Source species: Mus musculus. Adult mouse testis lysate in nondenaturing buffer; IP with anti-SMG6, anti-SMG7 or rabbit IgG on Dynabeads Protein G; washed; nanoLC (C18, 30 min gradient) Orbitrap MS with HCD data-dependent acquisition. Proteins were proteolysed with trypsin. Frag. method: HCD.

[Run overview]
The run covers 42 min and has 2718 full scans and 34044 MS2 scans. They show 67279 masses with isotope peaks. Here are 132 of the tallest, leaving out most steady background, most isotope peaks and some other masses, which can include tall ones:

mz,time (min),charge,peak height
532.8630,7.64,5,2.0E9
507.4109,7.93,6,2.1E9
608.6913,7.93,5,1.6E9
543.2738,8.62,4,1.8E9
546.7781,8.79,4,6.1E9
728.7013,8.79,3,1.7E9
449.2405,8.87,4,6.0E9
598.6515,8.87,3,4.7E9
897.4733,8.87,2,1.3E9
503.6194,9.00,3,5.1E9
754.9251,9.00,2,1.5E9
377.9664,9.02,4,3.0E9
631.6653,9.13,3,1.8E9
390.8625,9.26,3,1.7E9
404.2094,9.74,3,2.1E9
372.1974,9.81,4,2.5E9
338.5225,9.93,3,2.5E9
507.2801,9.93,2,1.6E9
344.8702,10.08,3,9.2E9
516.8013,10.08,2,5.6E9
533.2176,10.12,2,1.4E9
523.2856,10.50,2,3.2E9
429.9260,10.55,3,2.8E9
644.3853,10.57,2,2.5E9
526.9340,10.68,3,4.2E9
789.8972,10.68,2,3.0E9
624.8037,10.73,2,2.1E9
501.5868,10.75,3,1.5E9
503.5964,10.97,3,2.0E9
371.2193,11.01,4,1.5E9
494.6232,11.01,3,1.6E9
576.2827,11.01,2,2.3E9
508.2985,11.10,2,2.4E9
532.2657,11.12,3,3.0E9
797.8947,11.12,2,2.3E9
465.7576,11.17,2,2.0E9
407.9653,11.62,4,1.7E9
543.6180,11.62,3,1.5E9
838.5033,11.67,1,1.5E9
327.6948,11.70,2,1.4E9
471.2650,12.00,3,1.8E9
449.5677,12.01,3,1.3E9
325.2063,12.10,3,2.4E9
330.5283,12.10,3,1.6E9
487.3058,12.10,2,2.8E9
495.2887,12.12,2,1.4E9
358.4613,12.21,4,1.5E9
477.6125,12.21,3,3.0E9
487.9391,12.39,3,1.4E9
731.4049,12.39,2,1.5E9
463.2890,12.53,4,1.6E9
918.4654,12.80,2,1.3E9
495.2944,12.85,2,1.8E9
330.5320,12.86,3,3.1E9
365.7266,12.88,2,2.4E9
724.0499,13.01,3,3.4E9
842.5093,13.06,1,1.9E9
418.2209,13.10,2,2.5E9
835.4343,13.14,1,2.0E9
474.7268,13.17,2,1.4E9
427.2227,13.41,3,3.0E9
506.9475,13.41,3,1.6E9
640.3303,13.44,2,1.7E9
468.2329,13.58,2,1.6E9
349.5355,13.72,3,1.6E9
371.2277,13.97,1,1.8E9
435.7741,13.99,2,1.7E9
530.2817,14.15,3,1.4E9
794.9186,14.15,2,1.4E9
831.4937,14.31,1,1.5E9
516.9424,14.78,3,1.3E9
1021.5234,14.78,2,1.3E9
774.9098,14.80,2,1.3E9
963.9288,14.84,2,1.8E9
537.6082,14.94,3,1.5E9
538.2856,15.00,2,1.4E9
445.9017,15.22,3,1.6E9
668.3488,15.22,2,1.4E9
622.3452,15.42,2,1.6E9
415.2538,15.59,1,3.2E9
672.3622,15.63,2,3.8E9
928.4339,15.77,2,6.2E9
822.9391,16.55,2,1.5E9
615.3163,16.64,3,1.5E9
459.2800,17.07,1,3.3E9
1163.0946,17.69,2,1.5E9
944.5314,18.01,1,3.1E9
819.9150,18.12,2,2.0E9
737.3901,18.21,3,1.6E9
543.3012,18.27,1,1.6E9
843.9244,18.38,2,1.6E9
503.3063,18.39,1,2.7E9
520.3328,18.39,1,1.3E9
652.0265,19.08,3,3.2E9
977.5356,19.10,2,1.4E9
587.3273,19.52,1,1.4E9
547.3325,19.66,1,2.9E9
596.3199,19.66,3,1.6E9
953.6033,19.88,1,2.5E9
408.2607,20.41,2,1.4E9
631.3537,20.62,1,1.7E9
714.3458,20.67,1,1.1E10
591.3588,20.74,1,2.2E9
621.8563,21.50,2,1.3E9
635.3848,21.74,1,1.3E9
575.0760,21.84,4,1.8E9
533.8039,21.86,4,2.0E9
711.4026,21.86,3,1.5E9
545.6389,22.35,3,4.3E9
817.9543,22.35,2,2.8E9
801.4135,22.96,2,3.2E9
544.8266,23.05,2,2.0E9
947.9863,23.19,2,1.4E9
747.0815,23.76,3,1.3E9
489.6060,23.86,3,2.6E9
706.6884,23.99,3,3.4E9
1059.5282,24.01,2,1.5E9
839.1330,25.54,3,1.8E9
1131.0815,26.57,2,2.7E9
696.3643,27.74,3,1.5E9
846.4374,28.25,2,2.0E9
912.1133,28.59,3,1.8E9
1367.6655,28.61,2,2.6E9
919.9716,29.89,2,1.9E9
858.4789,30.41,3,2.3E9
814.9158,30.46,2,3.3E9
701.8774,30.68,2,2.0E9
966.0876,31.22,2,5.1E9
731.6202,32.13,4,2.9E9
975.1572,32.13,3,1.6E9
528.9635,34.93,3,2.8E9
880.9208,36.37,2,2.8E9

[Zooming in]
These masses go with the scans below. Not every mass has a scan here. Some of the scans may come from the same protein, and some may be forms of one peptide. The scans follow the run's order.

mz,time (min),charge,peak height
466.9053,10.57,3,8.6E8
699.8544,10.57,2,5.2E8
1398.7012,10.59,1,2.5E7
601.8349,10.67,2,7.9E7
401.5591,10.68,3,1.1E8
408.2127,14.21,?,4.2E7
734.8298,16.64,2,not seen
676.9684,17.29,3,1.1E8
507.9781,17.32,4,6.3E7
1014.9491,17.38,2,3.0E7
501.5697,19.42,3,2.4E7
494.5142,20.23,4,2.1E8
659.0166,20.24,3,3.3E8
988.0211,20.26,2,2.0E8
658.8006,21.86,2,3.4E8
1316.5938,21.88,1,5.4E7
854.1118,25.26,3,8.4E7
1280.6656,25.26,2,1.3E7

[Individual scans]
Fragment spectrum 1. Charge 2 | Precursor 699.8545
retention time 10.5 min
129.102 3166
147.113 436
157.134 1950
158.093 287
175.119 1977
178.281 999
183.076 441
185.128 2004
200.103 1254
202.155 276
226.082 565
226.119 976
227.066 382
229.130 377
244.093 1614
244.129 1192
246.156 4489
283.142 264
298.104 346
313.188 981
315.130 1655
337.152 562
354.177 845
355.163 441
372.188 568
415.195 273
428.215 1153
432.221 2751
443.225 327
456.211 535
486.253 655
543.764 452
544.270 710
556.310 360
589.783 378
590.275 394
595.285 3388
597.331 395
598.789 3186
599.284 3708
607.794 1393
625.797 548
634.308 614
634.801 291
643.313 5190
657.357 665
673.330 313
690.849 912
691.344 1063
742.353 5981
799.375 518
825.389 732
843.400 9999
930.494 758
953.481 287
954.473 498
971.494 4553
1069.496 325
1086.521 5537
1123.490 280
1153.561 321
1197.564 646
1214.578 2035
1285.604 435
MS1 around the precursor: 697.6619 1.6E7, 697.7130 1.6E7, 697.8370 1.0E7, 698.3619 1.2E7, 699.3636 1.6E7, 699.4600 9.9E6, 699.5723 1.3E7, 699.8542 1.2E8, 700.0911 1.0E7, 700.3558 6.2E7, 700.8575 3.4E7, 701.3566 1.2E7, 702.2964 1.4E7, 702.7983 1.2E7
Proposed peptide: IAQDKTFYGEAR (secure)
From: Tudor domain-containing protein 6 (Tdrd6, P61407)
Fragment ions: 175.119 [y1] | 246.156 [y2] | 432.221 [y4] | 595.285 [y5] | 742.353 [y6] | 843.400 [y7] | 971.494 [y8] | 486.253 [y8^2+] | 1086.521 [y9] | 543.764 [y9^2+] | 1214.578 [y10] | 607.794 [y10^2+] | 643.313 [y11^2+] | 185.128 [b2] | 313.188 [b3] | 428.215 [b4] | 556.310 [b5] | 657.357 [b6] | 1153.561 [b10] | 158.093 [y1-NH3] | 229.130 [y2-NH3] | 415.195 [y4-NH3] | 825.389 [y7-H2O] | 953.481 [y8-H2O] | 954.473 [y8-NH3] | 1069.496 [y9-NH3] | 1197.564 [y10-NH3] | 598.789 [y10-H2O^2+] | 599.284 [y10-NH3^2+] | 634.308 [y11-H2O^2+] | 634.801 [y11-NH3^2+] | 157.134 [a2] | 690.849 [parent-H2O^2+] | 691.344 [parent-NH3^2+] | 200.103 [int AQ] | 244.093 [int QD] | 244.129 [int DK] | 315.130 [int AQD] | 372.188 [int QDK] | 443.225 [int AQDK]

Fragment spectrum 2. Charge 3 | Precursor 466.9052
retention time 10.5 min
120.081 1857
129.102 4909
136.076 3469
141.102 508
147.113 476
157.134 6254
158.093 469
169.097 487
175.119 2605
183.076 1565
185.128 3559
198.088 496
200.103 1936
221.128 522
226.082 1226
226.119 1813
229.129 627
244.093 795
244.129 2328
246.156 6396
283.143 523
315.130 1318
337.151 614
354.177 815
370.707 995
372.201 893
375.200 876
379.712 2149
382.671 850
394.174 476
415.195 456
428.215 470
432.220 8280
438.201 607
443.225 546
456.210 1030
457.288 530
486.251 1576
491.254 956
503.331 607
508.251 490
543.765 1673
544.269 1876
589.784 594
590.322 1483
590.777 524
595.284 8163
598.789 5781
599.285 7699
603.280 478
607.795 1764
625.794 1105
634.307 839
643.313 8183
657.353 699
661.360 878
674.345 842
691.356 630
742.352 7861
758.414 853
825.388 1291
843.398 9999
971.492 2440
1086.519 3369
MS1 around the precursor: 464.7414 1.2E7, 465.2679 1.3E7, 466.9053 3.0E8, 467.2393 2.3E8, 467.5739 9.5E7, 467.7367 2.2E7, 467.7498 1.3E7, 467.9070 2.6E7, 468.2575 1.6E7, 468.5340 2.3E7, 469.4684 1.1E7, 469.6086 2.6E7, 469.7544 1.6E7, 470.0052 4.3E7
The same neutral mass as scan 1, in a different charge state and at about the same time. Shared peaks include that scan's y6, y7, y8, y8^2+, y9, y9^2+, y10^2+ and y11^2+.
Proposed peptide: IAQDKTFYGEAR (secure)
From: Tudor domain-containing protein 6 (Tdrd6, P61407)
Fragment ions: 175.119 [y1] | 246.156 [y2] | 375.200 [y3] | 432.220 [y4] | 595.284 [y5] | 742.352 [y6] | 843.398 [y7] | 971.492 [y8] | 486.251 [y8^2+] | 1086.519 [y9] | 543.765 [y9^2+] | 607.795 [y10^2+] | 643.313 [y11^2+] | 185.128 [b2] | 428.215 [b4] | 657.353 [b6] | 158.093 [y1-NH3] | 229.129 [y2-NH3] | 415.195 [y4-NH3] | 825.388 [y7-H2O] | 598.789 [y10-H2O^2+] | 599.285 [y10-NH3^2+] | 634.307 [y11-H2O^2+] | 157.134 [a2] | 200.103 [int AQ] | 244.093 [int QD] | 244.129 [int DK] | 315.130 [int AQD] | 443.225 [int AQDK] | 120.081 [F immonium] | 136.076 [Y immonium] | 544.269 [y9^2+ isotope]

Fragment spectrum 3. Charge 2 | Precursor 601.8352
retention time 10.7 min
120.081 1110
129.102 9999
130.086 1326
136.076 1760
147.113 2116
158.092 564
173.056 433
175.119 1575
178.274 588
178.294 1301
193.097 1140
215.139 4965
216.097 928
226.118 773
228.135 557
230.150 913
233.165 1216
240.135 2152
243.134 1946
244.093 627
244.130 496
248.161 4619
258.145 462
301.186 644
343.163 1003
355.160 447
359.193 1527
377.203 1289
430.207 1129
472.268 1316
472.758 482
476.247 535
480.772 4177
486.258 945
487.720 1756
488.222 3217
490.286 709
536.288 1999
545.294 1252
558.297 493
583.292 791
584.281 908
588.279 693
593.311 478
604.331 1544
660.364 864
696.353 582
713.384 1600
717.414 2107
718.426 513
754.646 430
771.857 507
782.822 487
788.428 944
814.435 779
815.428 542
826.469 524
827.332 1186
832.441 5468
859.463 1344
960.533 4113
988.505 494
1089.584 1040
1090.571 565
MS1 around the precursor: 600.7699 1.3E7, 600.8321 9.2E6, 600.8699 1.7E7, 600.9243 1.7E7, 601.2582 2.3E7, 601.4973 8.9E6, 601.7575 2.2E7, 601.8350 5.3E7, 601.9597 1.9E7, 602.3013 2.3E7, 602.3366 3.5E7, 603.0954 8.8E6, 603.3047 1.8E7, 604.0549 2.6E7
Proposed peptide: LEKDLNIETK (secure)
From: Tudor domain-containing protein 6 (Tdrd6, P61407)
Fragment ions: 147.113 [y1] | 248.161 [y2] | 377.203 [y3] | 490.286 [y4] | 604.331 [y5] | 717.414 [y6] | 832.441 [y7] | 960.533 [y8] | 480.772 [y8^2+] | 1089.584 [y9] | 545.294 [y9^2+] | 243.134 [b2] | 486.258 [b4] | 713.384 [b6] | 826.469 [b7] | 129.102 [y1-H2O] | 130.086 [y1-NH3] | 230.150 [y2-H2O] | 359.193 [y3-H2O] | 814.435 [y7-H2O] | 536.288 [y9-H2O^2+] | 696.353 [b6-NH3] | 215.139 [a2] | 228.135 [int LN] | 240.135 [int EK-H2O] | 244.130 [int KD] | 258.145 [int EK] | 343.163 [int DLN]
Likely also present: TNEAQAIETAR [z=2] - 175.119 [y1] | 216.097 [b2] | 476.247 [y4] | 660.364 [y6] | 788.428 [y7] | 859.463 [y8] | 988.505 [y9]

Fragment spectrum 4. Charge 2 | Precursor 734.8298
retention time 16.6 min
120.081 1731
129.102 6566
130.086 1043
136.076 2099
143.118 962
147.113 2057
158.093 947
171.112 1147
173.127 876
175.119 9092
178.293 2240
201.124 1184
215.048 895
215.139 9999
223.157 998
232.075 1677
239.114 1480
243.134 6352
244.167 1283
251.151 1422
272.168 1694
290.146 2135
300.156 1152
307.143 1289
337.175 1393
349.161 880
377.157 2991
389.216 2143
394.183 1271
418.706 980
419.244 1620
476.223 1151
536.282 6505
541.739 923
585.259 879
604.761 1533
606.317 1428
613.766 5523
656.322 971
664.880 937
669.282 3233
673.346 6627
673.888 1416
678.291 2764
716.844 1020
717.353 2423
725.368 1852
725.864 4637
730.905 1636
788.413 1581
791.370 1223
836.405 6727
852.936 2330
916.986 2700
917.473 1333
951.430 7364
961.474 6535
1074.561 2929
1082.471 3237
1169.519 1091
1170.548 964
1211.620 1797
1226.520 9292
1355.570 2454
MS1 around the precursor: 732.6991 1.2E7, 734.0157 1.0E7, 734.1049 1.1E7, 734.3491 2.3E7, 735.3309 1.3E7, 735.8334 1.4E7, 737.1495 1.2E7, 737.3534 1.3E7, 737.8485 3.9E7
Proposed peptide: LEGSMDYHFVDR (secure)
From: Tudor domain-containing protein 6 (Tdrd6, P61407)
Fragment ions: 175.119 [y1] | 290.146 [y2] | 389.216 [y3] | 536.282 [y4] | 673.346 [y5] | 836.405 [y6] | 418.706 [y6^2+] | 951.430 [y7] | 476.223 [y7^2+] | 1082.471 [y8] | 541.739 [y8^2+] | 1169.519 [y9] | 585.259 [y9^2+] | 1226.520 [y10] | 613.766 [y10^2+] | 1355.570 [y11] | 678.291 [y11^2+] | 243.134 [b2] | 300.156 [b3] | 158.093 [y1-NH3] | 656.322 [y5-NH3] | 604.761 [y10-H2O^2+] | 669.282 [y11-H2O^2+] | 215.139 [a2] | 120.081 [F immonium] | 136.076 [Y immonium]

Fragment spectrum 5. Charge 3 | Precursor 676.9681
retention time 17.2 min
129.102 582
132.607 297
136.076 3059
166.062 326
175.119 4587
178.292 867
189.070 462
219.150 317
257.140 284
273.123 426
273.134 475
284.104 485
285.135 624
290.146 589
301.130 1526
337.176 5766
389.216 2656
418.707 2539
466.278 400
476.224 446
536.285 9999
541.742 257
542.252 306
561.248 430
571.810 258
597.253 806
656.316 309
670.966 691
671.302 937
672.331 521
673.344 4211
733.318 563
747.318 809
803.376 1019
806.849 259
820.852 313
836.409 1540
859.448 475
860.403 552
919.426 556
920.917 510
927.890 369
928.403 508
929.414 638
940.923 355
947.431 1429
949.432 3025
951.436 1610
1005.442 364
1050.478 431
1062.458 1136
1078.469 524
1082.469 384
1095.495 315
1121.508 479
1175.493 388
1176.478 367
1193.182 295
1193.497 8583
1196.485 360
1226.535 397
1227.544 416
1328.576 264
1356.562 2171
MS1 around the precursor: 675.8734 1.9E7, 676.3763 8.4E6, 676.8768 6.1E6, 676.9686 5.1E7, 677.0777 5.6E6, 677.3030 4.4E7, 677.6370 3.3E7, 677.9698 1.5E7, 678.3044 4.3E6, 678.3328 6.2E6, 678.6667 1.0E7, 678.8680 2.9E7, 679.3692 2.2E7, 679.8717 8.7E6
Relative to scan 4, this peptide measures about 560.24 Da heavier. Recurring here: that scan's y5, y6, y6^2+, y7, y7^2+, y8, y8^2+ and y10. Shifted by that mass: scan 4's b2 to 803.376 (b7 here), b3 to 860.403 (b8 here).
Proposed peptide: MGSERLEGSMDYHFVDR (secure)
From: Tudor domain-containing protein 6 (Tdrd6, P61407)
Fragment ions: 175.119 [y1] | 290.146 [y2] | 389.216 [y3] | 536.285 [y4] | 673.344 [y5] | 337.176 [y5^2+] | 836.409 [y6] | 418.707 [y6^2+] | 951.436 [y7] | 476.224 [y7^2+] | 1082.469 [y8] | 541.742 [y8^2+] | 1226.535 [y10] | 920.917 [y15^2+] | 949.432 [y16^2+] | 189.070 [b2] | 561.248 [b5] | 803.376 [b7] | 860.403 [b8] | 947.431 [b9] | 1078.469 [b10] | 1193.497 [b11] | 597.253 [b11^2+] | 1356.562 [b12] | 747.318 [b13^2+] | 820.852 [b14^2+] | 927.890 [b16^2+] | 273.123 [y2-NH3] | 940.923 [y16-NH3^2+] | 656.316 [b6-H2O] | 929.414 [b9-H2O] | 1175.493 [b11-H2O] | 1176.478 [b11-NH3] | 1050.478 [a10] | 670.966 [parent-H2O^3+] | 671.302 [parent-NH3^3+] | 257.140 [int HF-CO] | 273.134 [int YH-CO] | 285.135 [int HF] | 301.130 [int YH] | 136.076 [Y immonium] | 1227.544 [y10 isotope]

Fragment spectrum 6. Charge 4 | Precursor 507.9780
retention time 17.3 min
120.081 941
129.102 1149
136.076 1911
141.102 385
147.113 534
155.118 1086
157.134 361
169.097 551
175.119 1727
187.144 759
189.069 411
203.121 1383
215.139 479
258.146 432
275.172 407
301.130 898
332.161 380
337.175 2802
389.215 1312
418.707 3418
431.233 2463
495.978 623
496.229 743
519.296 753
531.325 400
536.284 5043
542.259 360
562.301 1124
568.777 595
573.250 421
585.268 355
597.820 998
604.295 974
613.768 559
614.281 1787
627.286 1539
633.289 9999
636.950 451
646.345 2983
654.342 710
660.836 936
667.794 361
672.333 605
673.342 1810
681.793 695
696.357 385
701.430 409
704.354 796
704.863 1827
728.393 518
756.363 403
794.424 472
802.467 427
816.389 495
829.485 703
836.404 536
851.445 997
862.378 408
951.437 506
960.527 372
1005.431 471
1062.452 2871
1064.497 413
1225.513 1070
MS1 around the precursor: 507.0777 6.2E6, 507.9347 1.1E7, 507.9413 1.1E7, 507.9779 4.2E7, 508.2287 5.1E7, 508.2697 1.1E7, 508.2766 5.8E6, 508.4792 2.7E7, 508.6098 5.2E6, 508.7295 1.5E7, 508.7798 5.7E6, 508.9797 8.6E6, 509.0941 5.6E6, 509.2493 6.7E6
Same neutral mass as scan 5, at another charge and at about the same time. Shared peaks include that scan's y1, y3, y4, y5, y5^2+, y6, y6^2+ and y7.
Proposed peptide: MGSERLEGSMDYHFVDR (secure)
From: Tudor domain-containing protein 6 (Tdrd6, P61407)
Fragment ions: 175.119 [y1] | 389.215 [y3] | 536.284 [y4] | 673.342 [y5] | 337.175 [y5^2+] | 836.404 [y6] | 418.707 [y6^2+] | 951.437 [y7] | 613.768 [y10^2+] | 542.259 [y13^3+] | 585.268 [y14^3+] | 614.281 [y15^3+] | 633.289 [y16^3+] | 189.069 [b2] | 301.130 [int YH] | 120.081 [F immonium] | 136.076 [Y immonium]

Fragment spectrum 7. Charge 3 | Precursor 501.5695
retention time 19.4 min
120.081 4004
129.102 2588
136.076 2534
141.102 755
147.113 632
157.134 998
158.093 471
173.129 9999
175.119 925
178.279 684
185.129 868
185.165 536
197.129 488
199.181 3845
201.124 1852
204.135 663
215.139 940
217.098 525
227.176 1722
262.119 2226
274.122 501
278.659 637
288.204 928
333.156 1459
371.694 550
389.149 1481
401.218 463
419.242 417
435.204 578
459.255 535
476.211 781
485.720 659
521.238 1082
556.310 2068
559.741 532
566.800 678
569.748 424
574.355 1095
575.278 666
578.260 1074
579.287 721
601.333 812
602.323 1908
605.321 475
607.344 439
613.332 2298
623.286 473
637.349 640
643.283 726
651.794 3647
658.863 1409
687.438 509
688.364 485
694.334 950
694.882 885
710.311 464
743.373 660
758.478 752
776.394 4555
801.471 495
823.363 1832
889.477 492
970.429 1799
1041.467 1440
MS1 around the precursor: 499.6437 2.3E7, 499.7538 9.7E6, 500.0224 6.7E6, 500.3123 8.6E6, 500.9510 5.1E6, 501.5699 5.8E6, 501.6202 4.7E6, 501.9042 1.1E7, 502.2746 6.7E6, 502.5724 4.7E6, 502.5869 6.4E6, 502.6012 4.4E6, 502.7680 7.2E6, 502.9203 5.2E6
Proposed peptide: SIFNAFEN(deam)SC(cam)KGK (probable)
From: Tudor domain-containing protein 6 (Tdrd6, P61407)
Fragment ions: 147.113 [y1] | 204.135 [y2] | 579.287 [y5] | 823.363 [y7] | 970.429 [y8] | 485.720 [y8^2+] | 1041.467 [y9] | 521.238 [y9^2+] | 578.260 [y10^2+] | 651.794 [y11^2+] | 201.124 [b2] | 129.102 [y1-H2O] | 569.748 [y10-NH3^2+] | 643.283 [y11-NH3^2+] | 173.129 [a2] | 333.156 [int FNA] | 120.081 [F immonium]

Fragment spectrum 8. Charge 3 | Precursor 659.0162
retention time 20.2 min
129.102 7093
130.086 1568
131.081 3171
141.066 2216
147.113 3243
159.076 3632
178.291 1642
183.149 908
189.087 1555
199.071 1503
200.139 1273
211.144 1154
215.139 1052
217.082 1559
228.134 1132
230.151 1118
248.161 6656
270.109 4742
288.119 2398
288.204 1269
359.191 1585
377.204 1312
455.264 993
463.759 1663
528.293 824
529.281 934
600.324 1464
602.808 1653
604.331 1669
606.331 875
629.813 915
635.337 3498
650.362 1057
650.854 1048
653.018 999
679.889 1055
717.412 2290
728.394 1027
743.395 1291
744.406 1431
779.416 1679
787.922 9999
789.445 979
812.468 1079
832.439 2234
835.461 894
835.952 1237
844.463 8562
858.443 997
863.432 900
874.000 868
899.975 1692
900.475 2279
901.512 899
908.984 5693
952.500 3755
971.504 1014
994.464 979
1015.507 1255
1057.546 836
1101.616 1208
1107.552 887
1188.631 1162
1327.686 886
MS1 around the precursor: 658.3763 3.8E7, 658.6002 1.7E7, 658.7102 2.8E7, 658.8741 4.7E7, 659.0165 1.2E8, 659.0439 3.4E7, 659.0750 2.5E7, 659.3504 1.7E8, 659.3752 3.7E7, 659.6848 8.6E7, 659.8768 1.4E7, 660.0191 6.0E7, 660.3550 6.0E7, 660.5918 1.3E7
Against scan 3, the neutral mass is about 772.37 Da heavier. Recurring here: that scan's y1, y2, y3, y5, y6 and y7. Moved by the same mass: that scan's b2 to 1015.507 (b9 here).
Proposed peptide: ASELSERLEKDLNIETK (secure)
From: Tudor domain-containing protein 6 (Tdrd6, P61407)
Fragment ions: 147.113 [y1] | 248.161 [y2] | 377.204 [y3] | 604.331 [y5] | 717.412 [y6] | 832.439 [y7] | 679.889 [y11^2+] | 744.406 [y12^2+] | 787.922 [y13^2+] | 844.463 [y14^2+] | 908.984 [y15^2+] | 952.500 [y16^2+] | 635.337 [y16^3+] | 159.076 [b2] | 288.119 [b3] | 1015.507 [b9] | 629.813 [b11^2+] | 129.102 [y1-H2O] | 130.086 [y1-NH3] | 230.151 [y2-H2O] | 359.191 [y3-H2O] | 779.416 [y13-NH3^2+] | 835.461 [y14-H2O^2+] | 835.952 [y14-NH3^2+] | 899.975 [y15-H2O^2+] | 900.475 [y15-NH3^2+] | 141.066 [b2-H2O] | 270.109 [b3-H2O] | 131.081 [a2] | 653.018 [parent-H2O^3+] | 189.087 [int SE-CO] | 199.071 [int SE-H2O] | 200.139 [int LN-CO] | 217.082 [int SE] | 228.134 [int LN]

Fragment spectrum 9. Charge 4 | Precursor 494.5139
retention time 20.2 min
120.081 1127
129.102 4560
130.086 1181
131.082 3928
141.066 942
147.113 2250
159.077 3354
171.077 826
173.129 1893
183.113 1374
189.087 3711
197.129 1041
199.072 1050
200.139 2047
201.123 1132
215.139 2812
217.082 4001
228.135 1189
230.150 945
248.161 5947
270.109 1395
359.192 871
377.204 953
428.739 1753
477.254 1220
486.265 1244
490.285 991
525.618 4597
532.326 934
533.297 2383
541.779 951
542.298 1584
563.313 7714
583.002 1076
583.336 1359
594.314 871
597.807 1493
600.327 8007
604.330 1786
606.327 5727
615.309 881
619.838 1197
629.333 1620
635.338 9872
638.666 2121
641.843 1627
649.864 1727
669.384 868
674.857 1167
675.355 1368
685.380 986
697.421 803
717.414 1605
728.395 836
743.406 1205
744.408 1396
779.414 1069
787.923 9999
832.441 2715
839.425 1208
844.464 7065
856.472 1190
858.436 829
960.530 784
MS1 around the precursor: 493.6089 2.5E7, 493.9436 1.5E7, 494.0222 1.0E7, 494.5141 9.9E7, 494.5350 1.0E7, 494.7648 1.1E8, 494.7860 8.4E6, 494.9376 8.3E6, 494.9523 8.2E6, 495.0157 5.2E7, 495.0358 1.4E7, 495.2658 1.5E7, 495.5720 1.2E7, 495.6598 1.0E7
The same neutral mass as scan 8, at another charge and at about the same time. Recurring here: scan 8's y3, y5, y6, y7, y12^2+, y13^2+, y14^2+ and y16^3+.
Proposed peptide: ASELSERLEKDLNIETK (secure)
From: Tudor domain-containing protein 6 (Tdrd6, P61407)
Fragment ions: 147.113 [y1] | 248.161 [y2] | 377.204 [y3] | 490.285 [y4] | 604.330 [y5] | 717.414 [y6] | 832.441 [y7] | 960.530 [y8] | 744.408 [y12^2+] | 787.923 [y13^2+] | 525.618 [y13^3+] | 844.464 [y14^2+] | 563.313 [y14^3+] | 606.327 [y15^3+] | 635.338 [y16^3+] | 159.077 [b2] | 129.102 [y1-H2O] | 130.086 [y1-NH3] | 230.150 [y2-H2O] | 359.192 [y3-H2O] | 779.414 [y13-NH3^2+] | 141.066 [b2-H2O] | 270.109 [b3-H2O] | 131.082 [a2] | 173.129 [int LS-CO] | 183.113 [int LS-H2O] | 189.087 [int SE-CO] | 199.072 [int SE-H2O] | 200.139 [int LN-CO] | 201.123 [int LS] | 217.082 [int SE] | 228.135 [int LN] | 486.265 [int LSER]

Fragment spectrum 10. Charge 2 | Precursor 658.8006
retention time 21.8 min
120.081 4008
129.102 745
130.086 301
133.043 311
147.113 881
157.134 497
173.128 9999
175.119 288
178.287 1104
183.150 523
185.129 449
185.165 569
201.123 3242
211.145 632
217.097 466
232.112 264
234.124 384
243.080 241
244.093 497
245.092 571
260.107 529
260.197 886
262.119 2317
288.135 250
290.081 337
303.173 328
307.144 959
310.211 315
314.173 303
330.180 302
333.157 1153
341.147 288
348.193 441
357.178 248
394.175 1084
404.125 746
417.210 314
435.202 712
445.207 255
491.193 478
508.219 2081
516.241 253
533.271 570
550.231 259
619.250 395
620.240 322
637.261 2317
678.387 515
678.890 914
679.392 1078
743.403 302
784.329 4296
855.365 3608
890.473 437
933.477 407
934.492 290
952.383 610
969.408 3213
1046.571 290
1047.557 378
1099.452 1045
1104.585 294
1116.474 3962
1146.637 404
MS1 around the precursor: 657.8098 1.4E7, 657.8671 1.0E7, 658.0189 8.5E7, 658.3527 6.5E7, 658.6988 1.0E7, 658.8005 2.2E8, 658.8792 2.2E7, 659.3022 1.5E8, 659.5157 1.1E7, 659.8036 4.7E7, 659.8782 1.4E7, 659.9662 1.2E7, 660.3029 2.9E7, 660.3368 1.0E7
Against scan 7, the neutral mass is about 186.10 Da lighter. The peaks in common include scan 7's b2 and y1. Moved by the same mass: that scan's y7 to 637.261 (y5 here), y8 to 784.329 (y6 here), y9 to 855.365 (y7 here).
Proposed peptide: SIFNAFENSC(cam)K (secure)
From: Tudor domain-containing protein 6 (Tdrd6, P61407)
Fragment ions: 147.113 [y1] | 307.144 [y2] | 394.175 [y3] | 508.219 [y4] | 637.261 [y5] | 784.329 [y6] | 855.365 [y7] | 969.408 [y8] | 1116.474 [y9] | 201.123 [b2] | 348.193 [b3] | 533.271 [b5] | 129.102 [y1-H2O] | 130.086 [y1-NH3] | 491.193 [y4-NH3] | 619.250 [y5-H2O] | 620.240 [y5-NH3] | 952.383 [y8-NH3] | 1099.452 [y9-NH3] | 550.231 [y9-NH3^2+] | 330.180 [b3-H2O] | 445.207 [b4-NH3] | 516.241 [b5-NH3] | 173.128 [a2] | 234.124 [int FN-CO] | 244.093 [int EN] | 262.119 [int FN] | 333.157 [int FNA] | 120.081 [F immonium] | 133.043 [C(cam) immonium]

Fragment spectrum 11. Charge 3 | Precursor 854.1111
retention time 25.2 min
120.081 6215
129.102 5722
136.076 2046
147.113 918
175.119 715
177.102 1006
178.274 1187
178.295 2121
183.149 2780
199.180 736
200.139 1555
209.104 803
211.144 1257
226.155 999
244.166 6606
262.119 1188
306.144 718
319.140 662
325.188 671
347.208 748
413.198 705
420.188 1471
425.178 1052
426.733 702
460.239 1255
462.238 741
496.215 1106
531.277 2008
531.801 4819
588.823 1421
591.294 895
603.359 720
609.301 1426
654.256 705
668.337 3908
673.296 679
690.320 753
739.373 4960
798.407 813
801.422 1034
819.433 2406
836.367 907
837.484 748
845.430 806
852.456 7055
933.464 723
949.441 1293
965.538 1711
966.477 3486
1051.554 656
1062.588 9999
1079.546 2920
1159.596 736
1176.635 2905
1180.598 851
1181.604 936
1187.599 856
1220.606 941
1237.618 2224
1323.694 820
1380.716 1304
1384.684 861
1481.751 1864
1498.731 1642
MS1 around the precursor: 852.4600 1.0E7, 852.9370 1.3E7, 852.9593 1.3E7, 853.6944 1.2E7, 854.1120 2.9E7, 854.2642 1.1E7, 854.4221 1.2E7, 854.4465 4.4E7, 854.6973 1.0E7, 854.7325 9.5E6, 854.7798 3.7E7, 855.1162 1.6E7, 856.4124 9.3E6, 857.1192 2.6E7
Proposed peptide: AKFDNNYLITGFNPILAHASEPK (secure)
From: Tudor domain-containing protein 6 (Tdrd6, P61407)
Fragment ions: 147.113 [y1] | 244.166 [y2] | 460.239 [y4] | 531.277 [y5] | 668.337 [y6] | 739.373 [y7] | 852.456 [y8] | 426.733 [y8^2+] | 965.538 [y9] | 1062.588 [y10] | 531.801 [y10^2+] | 1176.635 [y11] | 588.823 [y11^2+] | 1323.694 [y12] | 1380.716 [y13] | 200.139 [b2] | 347.208 [b3] | 462.238 [b4] | 690.320 [b6] | 966.477 [b8] | 1079.546 [b9] | 1180.598 [b10] | 1237.618 [b11] | 1384.684 [b12] | 1498.731 [b13] | 129.102 [y1-H2O] | 226.155 [y2-H2O] | 1159.596 [y11-NH3] | 673.296 [b6-NH3] | 949.441 [b8-NH3] | 1220.606 [b11-NH3] | 1051.554 [a9] | 183.149 [int PI-CO] | 209.104 [int AH] | 211.144 [int PI] | 262.119 [int FN] | 306.144 [int TGF] | 319.140 [int GFN] | 325.188 [int NPI] | 420.188 [int TGFN] | 425.178 [int HASE] | 603.359 [int PILAHA] | 120.081 [F immonium] | 136.076 [Y immonium] | 1181.604 [b10 isotope]

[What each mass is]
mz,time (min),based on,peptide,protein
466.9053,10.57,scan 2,IAQDKTFYGEAR,Tdrd6
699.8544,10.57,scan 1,IAQDKTFYGEAR,Tdrd6
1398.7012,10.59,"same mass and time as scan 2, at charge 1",IAQDKTFYGEAR,Tdrd6
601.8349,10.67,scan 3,LEKDLNIETK,Tdrd6
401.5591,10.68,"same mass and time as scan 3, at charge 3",LEKDLNIETK,Tdrd6
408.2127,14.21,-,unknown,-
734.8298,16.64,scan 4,LEGSMDYHFVDR,Tdrd6
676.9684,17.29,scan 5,MGSERLEGSMDYHFVDR,Tdrd6
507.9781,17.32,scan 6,MGSERLEGSMDYHFVDR,Tdrd6
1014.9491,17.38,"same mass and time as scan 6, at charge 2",MGSERLEGSMDYHFVDR,Tdrd6
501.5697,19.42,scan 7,SIFNAFEN(deam)SC(cam)KGK,Tdrd6
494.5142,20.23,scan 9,ASELSERLEKDLNIETK,Tdrd6
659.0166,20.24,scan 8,ASELSERLEKDLNIETK,Tdrd6
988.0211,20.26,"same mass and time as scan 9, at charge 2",ASELSERLEKDLNIETK,Tdrd6
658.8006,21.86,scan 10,SIFNAFENSC(cam)K,Tdrd6
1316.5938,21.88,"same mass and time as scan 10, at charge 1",SIFNAFENSC(cam)K,Tdrd6
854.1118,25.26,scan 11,AKFDNNYLITGFNPILAHASEPK,Tdrd6
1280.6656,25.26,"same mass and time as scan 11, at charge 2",AKFDNNYLITGFNPILAHASEPK,Tdrd6

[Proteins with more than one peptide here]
- Scans 1, 2, 3, 4, 5, 6, 7, 8, 9, 10 and 11: 8 peptides of Tudor domain-containing protein 6 (Tdrd6, P61407). These scans cover residues 1738-1766 and 1777-1829 of its 2134 residues.